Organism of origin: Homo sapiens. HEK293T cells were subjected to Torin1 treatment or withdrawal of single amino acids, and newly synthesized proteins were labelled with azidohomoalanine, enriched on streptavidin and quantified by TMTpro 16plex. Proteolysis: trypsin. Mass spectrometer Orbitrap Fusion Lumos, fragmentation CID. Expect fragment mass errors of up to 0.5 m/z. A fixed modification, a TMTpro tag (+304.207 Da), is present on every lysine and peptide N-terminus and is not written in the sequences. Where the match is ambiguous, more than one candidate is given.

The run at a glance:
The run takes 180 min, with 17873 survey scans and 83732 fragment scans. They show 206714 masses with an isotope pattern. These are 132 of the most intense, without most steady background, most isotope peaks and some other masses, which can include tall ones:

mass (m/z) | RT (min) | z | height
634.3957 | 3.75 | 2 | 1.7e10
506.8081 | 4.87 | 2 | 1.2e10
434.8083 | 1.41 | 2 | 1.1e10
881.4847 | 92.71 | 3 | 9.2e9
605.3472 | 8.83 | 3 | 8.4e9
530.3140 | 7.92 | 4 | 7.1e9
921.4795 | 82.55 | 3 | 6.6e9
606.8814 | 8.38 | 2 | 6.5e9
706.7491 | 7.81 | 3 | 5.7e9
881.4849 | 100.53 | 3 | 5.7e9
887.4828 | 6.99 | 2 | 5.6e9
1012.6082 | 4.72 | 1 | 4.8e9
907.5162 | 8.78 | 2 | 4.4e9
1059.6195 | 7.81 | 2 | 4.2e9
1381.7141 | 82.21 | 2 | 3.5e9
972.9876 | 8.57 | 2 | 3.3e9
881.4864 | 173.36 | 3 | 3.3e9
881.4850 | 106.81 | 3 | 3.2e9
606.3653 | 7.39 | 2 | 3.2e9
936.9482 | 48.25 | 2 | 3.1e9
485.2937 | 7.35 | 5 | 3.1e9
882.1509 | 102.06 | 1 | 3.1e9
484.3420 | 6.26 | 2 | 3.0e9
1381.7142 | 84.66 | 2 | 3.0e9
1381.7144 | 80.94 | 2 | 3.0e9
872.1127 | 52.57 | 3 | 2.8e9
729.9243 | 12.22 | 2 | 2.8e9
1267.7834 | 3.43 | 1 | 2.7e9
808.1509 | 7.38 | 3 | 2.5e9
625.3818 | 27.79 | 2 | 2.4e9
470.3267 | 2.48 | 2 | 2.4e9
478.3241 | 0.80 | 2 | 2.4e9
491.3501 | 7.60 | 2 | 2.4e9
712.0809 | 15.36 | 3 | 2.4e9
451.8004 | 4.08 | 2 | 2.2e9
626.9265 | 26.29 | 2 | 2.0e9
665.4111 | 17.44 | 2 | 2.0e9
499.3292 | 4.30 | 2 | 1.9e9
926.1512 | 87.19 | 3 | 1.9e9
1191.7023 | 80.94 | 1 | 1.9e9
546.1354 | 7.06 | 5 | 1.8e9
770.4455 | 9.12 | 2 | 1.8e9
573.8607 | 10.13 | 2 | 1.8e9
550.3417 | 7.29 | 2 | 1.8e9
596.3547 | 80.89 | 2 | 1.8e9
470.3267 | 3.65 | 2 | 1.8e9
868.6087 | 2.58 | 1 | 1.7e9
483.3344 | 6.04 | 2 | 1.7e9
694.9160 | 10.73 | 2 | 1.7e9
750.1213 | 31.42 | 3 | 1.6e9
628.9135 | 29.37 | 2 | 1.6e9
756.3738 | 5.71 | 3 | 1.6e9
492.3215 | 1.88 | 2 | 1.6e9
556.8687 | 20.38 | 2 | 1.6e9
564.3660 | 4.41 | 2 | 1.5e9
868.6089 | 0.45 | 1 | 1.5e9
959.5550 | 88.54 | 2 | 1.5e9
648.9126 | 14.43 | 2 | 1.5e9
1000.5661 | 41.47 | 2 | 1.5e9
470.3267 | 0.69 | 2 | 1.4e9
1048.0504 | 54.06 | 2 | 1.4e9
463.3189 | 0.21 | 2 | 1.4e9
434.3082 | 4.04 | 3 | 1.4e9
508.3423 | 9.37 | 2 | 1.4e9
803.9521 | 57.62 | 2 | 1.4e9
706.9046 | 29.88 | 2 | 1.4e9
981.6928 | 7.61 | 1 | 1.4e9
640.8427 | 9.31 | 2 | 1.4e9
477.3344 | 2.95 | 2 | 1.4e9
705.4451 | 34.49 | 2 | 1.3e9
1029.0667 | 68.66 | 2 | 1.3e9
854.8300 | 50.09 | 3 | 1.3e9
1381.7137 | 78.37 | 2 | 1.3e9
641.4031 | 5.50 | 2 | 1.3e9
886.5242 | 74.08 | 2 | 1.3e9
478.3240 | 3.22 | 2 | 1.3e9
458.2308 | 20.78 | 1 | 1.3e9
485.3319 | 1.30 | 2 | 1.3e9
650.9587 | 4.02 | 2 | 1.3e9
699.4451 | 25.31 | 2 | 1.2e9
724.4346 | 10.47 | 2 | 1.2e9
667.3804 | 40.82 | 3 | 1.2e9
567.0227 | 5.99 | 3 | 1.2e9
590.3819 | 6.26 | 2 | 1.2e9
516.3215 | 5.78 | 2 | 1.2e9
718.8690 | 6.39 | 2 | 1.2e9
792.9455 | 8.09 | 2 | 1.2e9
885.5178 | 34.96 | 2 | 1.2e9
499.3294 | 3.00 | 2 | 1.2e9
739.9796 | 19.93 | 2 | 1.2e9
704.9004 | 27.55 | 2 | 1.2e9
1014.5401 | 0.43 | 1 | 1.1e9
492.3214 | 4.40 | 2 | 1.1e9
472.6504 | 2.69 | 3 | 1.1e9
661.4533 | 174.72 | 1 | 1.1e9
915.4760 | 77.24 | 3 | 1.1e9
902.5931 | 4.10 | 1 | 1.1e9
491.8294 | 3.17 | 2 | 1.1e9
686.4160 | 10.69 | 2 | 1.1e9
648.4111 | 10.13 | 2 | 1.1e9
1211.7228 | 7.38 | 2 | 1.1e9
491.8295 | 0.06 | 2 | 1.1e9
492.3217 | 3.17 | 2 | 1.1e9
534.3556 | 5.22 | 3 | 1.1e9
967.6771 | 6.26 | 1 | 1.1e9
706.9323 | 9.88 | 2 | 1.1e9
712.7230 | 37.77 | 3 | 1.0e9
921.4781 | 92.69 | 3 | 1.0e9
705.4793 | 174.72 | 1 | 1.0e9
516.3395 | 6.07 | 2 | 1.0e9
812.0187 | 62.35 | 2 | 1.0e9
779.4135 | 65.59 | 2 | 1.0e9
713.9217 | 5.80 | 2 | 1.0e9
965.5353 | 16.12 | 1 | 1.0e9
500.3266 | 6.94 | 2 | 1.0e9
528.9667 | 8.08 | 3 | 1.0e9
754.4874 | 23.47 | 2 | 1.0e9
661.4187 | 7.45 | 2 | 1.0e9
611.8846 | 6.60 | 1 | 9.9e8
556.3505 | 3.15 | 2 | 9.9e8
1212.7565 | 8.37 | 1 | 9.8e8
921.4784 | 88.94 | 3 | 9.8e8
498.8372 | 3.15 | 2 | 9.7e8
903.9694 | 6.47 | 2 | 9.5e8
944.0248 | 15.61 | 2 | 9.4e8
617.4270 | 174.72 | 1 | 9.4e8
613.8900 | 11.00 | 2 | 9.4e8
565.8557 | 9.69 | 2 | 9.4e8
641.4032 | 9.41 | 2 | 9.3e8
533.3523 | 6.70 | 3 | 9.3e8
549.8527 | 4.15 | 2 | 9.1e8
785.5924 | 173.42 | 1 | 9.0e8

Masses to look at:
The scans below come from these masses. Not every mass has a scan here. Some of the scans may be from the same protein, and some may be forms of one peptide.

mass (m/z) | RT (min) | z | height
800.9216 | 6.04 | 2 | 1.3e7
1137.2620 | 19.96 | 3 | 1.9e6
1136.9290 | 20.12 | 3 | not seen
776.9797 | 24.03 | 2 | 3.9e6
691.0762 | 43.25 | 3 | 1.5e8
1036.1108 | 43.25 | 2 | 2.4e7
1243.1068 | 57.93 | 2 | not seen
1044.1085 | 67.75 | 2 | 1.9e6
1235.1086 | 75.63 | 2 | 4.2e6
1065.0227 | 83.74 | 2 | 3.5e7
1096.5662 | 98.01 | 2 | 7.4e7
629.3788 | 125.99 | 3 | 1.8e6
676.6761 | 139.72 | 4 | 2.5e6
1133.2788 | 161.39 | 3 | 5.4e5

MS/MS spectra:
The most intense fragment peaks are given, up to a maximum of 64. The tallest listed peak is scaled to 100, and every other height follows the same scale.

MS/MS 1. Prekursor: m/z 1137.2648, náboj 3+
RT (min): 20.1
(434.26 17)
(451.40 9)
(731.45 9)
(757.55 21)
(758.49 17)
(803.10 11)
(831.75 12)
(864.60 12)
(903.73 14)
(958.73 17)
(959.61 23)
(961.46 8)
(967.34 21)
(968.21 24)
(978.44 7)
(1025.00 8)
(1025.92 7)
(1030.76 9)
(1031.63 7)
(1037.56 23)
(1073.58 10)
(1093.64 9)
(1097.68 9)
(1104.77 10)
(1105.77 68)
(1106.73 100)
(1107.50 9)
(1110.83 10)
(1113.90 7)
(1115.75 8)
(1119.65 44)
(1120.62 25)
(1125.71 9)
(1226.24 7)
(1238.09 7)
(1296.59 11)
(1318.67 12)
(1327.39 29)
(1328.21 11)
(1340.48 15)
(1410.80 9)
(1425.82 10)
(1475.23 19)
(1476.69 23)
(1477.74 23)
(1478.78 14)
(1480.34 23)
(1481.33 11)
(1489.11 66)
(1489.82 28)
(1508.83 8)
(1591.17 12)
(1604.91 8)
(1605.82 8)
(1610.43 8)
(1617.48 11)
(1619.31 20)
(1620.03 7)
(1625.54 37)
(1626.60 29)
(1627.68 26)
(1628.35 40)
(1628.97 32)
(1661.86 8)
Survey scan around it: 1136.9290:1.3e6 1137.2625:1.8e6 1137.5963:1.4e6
Candidate: EPSITQ[+0.9840]GNTEDQGSGPSETKPVVSISR (less likely); alternatively EPSITQGNTEDQ[+0.9840]GSGPSETKPVVSISR (less likely)
Labelled peaks, taking the likeliest candidate: 434.26 b1 | 731.45 b4 | 757.55 y7 | 961.46 b6 | 967.34 y16²⁺ | 1025.00 y17²⁺ | 1327.39 b20²⁺ | 1340.48 y23²⁺ | 1475.23 b23²⁺ | 1477.74 b11 | 1478.78 b11 iso1 | 1489.11 y26²⁺ | 1489.82 y11-NH3

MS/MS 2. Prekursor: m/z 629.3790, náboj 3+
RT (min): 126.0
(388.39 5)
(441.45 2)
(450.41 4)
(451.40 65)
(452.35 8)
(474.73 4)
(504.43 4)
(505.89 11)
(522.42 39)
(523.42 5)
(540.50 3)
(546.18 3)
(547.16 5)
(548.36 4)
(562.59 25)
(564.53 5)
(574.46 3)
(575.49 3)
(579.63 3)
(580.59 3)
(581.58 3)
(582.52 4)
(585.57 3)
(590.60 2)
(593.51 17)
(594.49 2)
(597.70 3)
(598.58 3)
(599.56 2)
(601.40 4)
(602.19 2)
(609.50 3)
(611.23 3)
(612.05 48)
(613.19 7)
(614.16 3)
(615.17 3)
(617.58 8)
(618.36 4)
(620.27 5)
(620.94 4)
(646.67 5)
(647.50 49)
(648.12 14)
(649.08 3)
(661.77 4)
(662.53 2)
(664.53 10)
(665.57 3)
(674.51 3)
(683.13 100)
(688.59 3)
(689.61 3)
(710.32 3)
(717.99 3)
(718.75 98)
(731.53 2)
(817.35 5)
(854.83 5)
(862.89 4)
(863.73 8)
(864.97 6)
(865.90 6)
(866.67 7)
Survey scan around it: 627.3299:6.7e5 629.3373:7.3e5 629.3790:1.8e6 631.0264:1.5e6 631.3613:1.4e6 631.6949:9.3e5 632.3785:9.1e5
Candidate: SFSALAELVAAAK (highly likely)
Labelled peaks: 451.40 y1 | 452.35 y1 iso1 | 505.89 b7²⁺ | 522.42 y2 | 523.42 y2 iso1 | 562.59 b8²⁺ | 593.51 y3 | 594.49 y3 iso1 | 612.05 b9²⁺ | 647.50 b10²⁺ | 664.53 y4 | 665.57 y4 iso1 | 683.13 b11²⁺ | 718.75 b12²⁺

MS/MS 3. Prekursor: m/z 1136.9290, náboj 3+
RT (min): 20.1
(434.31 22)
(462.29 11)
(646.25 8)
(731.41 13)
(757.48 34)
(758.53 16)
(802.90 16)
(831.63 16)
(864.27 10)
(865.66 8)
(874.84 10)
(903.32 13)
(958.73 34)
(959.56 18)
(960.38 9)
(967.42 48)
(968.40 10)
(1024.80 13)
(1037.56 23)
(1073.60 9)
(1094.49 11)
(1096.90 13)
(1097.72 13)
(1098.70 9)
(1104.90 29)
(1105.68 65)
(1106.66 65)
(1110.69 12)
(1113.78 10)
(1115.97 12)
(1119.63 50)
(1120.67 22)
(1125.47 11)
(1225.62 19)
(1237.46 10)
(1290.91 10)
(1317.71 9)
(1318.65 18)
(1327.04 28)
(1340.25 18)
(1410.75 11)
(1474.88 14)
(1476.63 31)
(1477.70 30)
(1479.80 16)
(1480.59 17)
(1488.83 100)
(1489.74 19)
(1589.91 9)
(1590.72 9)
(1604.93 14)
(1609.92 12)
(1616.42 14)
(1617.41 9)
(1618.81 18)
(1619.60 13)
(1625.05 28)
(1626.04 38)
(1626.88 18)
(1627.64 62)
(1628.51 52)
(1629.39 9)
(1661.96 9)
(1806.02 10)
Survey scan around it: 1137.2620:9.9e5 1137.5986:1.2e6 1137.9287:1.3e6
Candidate: EPSITQGNTEDQGSGPSETKPVVSISR (highly likely)
Labelled peaks: 434.31 b1 | 462.29 y4 | 731.41 b4 | 757.48 y7 | 758.53 y7 iso1 | 874.84 y14²⁺ or b14²⁺ | 903.32 y15²⁺ or b15²⁺ | 967.42 y16²⁺ | 1024.80 y17²⁺ | 1110.69 b19²⁺ | 1225.62 y21²⁺ | 1290.91 y9 | 1317.71 b20-H2O²⁺ | 1327.04 b20²⁺ | 1476.63 b11 | 1477.70 b11 iso1 | 1604.93 b12 | 1661.96 b13 | 1806.02 b15

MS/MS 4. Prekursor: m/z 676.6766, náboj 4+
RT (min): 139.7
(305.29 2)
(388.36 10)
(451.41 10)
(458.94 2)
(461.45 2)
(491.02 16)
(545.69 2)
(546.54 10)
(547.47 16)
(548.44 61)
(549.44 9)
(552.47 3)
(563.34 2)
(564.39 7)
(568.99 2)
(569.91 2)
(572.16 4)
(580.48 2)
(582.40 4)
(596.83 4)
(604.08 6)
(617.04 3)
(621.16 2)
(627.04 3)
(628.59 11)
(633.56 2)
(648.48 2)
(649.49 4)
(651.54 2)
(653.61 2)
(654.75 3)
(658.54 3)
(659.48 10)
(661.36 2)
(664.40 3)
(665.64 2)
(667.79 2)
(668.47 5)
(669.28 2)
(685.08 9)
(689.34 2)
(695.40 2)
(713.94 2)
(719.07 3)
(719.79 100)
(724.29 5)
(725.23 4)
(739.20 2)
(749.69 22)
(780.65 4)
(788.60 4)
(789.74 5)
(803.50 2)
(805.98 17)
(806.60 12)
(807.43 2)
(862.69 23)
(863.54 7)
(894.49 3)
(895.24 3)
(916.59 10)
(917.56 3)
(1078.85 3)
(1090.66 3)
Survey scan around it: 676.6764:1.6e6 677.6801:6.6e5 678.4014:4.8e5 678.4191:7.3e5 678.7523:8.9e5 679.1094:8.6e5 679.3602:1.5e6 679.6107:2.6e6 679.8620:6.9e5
Candidate: LQEQLPELLEIIKPK (almost certain)
Labelled peaks: 451.41 y1 | 491.02 y3²⁺ | 546.54 b2 | 547.47 y4²⁺ | 548.44 y2 | 549.44 y2 iso1 | 572.16 b7²⁺ | 604.08 y5²⁺ | 628.59 b8²⁺ | 668.47 y6²⁺ | 685.08 b9²⁺ | 719.79 b13³⁺ or y13³⁺ | 749.69 b10²⁺ | 805.98 b11²⁺ | 862.69 b12²⁺ | 916.59 b5 | 917.56 b5 iso1 | 1078.85 b13²⁺

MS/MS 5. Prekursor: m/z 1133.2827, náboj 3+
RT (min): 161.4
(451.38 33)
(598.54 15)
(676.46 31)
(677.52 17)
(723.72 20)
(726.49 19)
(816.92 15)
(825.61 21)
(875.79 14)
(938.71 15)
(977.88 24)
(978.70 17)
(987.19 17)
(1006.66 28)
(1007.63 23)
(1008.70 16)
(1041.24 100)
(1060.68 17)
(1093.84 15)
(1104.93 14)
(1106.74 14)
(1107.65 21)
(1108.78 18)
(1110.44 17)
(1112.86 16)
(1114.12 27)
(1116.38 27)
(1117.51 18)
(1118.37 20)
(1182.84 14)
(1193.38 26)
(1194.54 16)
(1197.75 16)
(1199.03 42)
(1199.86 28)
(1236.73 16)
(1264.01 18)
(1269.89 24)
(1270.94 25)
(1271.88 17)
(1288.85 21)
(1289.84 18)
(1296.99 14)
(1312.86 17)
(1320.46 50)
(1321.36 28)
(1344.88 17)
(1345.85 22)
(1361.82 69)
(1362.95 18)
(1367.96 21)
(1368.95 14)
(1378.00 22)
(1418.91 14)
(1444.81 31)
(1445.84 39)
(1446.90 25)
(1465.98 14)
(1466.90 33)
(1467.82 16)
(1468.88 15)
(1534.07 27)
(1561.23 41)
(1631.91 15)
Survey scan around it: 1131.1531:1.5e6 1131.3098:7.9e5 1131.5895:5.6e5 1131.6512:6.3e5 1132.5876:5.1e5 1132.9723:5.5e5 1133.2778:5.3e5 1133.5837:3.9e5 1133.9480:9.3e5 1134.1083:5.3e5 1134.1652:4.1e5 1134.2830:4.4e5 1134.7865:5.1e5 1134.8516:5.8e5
Candidate: GNTVPGYDFLVNSVWPQIVQGLEEK (highly likely)
Labelled peaks: 451.38 y1 | 676.46 b4 | 677.52 b4 iso1 | 977.88 b15²⁺ | 1106.74 y7 | 1288.85 b21²⁺ | 1361.82 y21²⁺ | 1444.81 y10

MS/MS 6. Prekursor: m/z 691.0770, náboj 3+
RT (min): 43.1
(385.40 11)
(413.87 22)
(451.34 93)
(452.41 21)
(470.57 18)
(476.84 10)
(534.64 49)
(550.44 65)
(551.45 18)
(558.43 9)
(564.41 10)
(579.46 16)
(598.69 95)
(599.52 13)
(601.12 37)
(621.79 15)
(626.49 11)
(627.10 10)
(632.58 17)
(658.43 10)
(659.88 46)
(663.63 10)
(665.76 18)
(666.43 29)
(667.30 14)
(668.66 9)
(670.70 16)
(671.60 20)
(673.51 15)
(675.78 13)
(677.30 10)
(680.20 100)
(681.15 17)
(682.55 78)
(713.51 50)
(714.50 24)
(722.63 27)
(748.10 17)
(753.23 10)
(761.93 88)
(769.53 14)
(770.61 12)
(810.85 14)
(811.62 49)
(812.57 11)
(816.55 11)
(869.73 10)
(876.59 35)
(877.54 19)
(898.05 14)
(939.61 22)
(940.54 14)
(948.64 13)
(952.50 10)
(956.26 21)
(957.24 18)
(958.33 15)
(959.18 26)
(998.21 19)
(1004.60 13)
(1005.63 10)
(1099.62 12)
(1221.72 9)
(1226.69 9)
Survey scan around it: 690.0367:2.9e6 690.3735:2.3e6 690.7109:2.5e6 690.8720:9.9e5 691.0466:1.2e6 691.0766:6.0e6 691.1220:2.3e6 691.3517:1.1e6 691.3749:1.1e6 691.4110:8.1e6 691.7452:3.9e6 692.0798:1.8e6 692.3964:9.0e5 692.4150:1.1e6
Candidate: LTLHGLQQYYVK (almost certain)
Labelled peaks: 385.40 b4²⁺ | 413.87 b5²⁺ | 451.34 y1 | 452.41 y1 iso1 | 470.57 b6²⁺ | 534.64 b7²⁺ | 550.44 y2 | 551.45 y2 iso1 | 598.69 b8²⁺ | 632.58 b3 | 680.20 b9²⁺ | 713.51 y3 | 714.50 y3 iso1 | 769.53 b4 | 876.59 y4 | 877.54 y4 iso1 | 939.61 b6 | 940.54 b6 iso1 | 1004.60 y5 | 1005.63 y5 iso1

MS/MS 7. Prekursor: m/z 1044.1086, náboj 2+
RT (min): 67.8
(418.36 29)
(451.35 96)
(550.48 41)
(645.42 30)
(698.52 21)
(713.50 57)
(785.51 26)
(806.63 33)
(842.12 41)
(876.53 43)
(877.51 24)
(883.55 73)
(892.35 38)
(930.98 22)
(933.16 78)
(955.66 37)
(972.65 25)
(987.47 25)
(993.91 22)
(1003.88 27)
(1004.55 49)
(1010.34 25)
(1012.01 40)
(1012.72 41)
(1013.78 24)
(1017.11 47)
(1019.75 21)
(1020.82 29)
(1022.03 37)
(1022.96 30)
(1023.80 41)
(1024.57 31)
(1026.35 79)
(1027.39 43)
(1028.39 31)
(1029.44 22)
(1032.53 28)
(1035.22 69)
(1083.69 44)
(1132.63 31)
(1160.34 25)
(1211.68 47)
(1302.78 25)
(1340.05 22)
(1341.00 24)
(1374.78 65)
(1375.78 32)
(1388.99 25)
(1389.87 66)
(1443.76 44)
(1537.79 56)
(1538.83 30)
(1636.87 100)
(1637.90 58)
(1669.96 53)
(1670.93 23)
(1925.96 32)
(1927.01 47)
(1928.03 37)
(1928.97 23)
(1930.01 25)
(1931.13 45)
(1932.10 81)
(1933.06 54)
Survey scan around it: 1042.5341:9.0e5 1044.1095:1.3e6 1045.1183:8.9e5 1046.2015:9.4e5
Against scan 6, the neutral mass is about 15.99 Da heavier. The peaks in common include scan 6's y1, y2, y3, y4 and y5. Shifted by that mass: that scan's b4 to 785.51, b6 to 955.66.
Candidate: LTLH[+15.9949]GLQQYYVK (more likely than not)
Labelled peaks: 418.36 b1 | 451.35 y1 | 550.48 y2 | 713.50 y3 | 785.51 b4 | 876.53 y4 | 877.51 y4 iso1 | 955.66 b6 | 987.47 y5-NH3 | 1004.55 y5 | 1035.22 parent-H2O²⁺ | 1083.69 b7 | 1132.63 y6 | 1211.68 b8 | 1302.78 y8 | 1374.78 b9 | 1375.78 b9 iso1 | 1537.79 b10 | 1538.83 b10 iso1 | 1636.87 b11 | 1637.90 b11 iso1 | 1669.96 y11 | 1670.93 y11 iso1

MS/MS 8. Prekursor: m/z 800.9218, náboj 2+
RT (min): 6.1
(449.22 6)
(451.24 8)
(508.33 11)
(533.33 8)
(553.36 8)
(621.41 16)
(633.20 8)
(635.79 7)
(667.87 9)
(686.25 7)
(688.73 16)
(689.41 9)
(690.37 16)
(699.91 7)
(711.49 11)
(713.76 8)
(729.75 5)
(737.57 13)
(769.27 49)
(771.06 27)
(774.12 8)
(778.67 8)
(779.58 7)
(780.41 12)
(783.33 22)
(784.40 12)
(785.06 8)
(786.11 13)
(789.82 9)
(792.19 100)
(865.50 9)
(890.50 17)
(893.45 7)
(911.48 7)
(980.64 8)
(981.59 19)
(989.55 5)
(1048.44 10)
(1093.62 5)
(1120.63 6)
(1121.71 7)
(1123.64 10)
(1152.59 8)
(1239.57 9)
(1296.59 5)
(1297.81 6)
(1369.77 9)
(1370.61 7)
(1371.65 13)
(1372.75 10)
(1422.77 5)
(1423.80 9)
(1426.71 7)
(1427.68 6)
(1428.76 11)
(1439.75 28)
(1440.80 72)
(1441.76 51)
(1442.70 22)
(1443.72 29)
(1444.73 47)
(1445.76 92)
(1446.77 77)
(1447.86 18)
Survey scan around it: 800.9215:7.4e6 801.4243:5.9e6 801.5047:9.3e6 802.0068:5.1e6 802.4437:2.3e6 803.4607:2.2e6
Candidate: GSYVSIHSSGFR (almost certain)
Labelled peaks: 553.36 y5 | 690.37 y6 | 711.49 b4 | 780.41 b5-H2O | 792.19 parent-H2O²⁺ | 890.50 y8 | 893.45 b6-H2O | 911.48 b6 | 989.55 y9 | 1048.44 b7 | 1152.59 y10 | 1239.57 y11 | 1426.71 b11 | 1427.68 b11 iso1

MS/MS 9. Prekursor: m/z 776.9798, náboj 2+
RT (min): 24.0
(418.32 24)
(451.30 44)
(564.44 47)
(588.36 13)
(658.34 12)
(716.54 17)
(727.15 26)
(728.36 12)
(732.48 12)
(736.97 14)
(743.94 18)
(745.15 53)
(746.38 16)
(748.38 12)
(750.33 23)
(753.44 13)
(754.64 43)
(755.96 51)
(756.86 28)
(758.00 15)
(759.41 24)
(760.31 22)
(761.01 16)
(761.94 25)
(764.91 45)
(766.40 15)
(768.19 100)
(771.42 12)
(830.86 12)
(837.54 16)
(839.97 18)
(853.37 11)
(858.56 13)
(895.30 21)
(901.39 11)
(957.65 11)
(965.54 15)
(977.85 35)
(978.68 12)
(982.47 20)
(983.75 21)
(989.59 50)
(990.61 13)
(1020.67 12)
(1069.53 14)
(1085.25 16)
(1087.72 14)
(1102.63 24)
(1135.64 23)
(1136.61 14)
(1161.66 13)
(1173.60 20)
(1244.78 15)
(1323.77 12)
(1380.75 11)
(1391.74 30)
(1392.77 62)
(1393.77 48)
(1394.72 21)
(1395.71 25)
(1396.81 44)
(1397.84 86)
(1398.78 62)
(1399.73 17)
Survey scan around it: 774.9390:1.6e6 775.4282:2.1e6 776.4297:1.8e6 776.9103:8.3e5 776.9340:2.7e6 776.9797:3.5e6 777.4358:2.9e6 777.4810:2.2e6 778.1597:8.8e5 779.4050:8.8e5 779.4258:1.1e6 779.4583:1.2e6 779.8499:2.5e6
Candidate: LGLQASDIK (almost certain)
Labelled peaks: 418.32 b1 | 451.30 y1 | 564.44 y2 | 588.36 b3 | 716.54 b4 | 766.40 y4 | 768.19 parent-H2O²⁺ | 837.54 y5 | 965.54 y6 | 989.59 b7 | 990.61 b7 iso1 | 1102.63 b8 | 1135.64 y8 | 1136.61 y8 iso1

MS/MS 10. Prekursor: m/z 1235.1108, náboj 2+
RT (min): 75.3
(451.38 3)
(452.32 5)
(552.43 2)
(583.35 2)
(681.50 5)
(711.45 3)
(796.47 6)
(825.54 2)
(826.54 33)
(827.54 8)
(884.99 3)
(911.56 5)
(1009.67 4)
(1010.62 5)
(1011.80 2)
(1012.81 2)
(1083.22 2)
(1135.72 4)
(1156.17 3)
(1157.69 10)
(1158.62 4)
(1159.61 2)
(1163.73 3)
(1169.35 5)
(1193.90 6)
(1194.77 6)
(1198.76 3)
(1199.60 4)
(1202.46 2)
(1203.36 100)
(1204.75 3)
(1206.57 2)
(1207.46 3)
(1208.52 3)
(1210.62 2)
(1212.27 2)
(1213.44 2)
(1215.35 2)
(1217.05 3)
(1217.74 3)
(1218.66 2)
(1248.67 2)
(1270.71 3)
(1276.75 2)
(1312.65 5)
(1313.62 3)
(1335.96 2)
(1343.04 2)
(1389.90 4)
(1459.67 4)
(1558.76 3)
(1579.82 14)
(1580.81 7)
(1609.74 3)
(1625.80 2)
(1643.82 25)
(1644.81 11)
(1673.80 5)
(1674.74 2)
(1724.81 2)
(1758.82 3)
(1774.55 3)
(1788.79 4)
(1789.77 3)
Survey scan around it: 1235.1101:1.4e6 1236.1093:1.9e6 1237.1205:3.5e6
Candidate: FMQDPM[+15.9949]EIFVDDETK (almost certain)
Labelled peaks: 451.38 y1 | 452.32 b1 | 552.43 y2 | 583.35 b2 | 681.50 y3 | 711.45 b3 | 796.47 y4 | 826.54 b4 | 827.54 b4 iso1 | 911.56 y5 | 1009.67 y14²⁺ | 1010.62 y6 | 1011.80 y6 iso1 | 1157.69 y7 | 1158.62 y7 iso1 | 1199.60 b7 | 1270.71 y8 | 1312.65 b8 | 1313.62 b8 iso1 | 1459.67 b9 | 1558.76 b10 | 1625.80 y11-H2O | 1643.82 y11 | 1644.81 y11 iso1 | 1673.80 b11 | 1674.74 b11 iso1 | 1758.82 y12 | 1788.79 b12 | 1789.77 b12 iso1

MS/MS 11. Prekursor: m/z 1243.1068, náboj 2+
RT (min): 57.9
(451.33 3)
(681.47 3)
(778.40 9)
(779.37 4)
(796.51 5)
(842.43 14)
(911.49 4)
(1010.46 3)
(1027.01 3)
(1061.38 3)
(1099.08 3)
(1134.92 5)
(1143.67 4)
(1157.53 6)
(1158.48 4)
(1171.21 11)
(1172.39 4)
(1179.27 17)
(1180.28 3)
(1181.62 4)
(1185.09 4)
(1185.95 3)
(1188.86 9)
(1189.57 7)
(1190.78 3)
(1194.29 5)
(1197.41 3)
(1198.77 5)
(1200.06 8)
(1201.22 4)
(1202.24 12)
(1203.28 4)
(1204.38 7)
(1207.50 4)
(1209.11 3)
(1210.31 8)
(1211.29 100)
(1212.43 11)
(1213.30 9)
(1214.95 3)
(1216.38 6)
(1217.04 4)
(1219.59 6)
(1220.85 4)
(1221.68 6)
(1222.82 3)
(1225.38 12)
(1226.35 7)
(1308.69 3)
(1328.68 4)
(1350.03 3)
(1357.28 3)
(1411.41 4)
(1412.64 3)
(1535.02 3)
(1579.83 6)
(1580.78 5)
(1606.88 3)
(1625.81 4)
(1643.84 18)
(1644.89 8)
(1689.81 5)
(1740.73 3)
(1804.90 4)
Relative to scan 10, the neutral mass is about 15.99 Da heavier. The peaks in common include that scan's y1, y3, y4, y6, y7 and y11. Moved by the same mass: that scan's b4 to 842.43, b8 to 1328.68, b11 to 1689.81, b12 to 1804.90.
Candidate: FM[+15.9949]QDPM[+15.9949]EIFVDDETK (almost certain)
Labelled peaks: 451.33 y1 | 681.47 y3 | 778.40 y4-H2O | 796.51 y4 | 842.43 b4 | 1010.46 y6 | 1157.53 y7 | 1158.48 y7 iso1 | 1197.41 b7-H2O | 1328.68 b8 | 1625.81 y11-H2O | 1643.84 y11 | 1644.89 y11 iso1 | 1689.81 b11 | 1740.73 y12-H2O | 1804.90 b12

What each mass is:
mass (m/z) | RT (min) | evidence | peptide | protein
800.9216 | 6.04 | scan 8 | GSYVSIHSSGFR | DDX39B (or a close relative)
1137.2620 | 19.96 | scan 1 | EPSITQ[+0.9840]GNTEDQGSGPSETKPVVSISR (only a guess) | COG2, if the peptide is right
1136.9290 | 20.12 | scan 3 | EPSITQGNTEDQGSGPSETKPVVSISR | COG2
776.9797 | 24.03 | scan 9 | LGLQASDIK | COG2
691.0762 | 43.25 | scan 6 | LTLHGLQQYYVK | DDX39B (or a close relative)
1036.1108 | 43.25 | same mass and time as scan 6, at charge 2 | LTLHGLQQYYVK | DDX39B (or a close relative)
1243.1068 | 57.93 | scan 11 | FM[+15.9949]QDPM[+15.9949]EIFVDDETK | DDX39B
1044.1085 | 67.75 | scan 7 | LTLH[+15.9949]GLQQYYVK (uncertain) | DDX39B (or a close relative), if the peptide is right
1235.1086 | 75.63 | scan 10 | FMQDPM[+15.9949]EIFVDDETK | DDX39B
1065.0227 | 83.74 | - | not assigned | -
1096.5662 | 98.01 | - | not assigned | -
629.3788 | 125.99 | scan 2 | SFSALAELVAAAK | COG2
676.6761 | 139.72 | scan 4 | LQEQLPELLEIIKPK | COG2
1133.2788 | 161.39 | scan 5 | GNTVPGYDFLVNSVWPQIVQGLEEK | COG2

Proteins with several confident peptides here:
- Scans 2, 3, 4, 5 and 9: 5 peptides of Conserved oligomeric Golgi complex subunit 2 (COG2, Q14746). These scans cover residues 303-327, 484-510, 523-537 and 709-730 of its 738 residues. Scan 1 may belong here too.
- Scans 6, 8, 10 and 11: 3 peptides of Spliceosome RNA helicase DDX39B (DDX39B, Q13838). These scans cover residues 37-48 and 242-268 of its 428 residues. 2 of the peptides could also come from a close relative. Scan 7 may belong here too.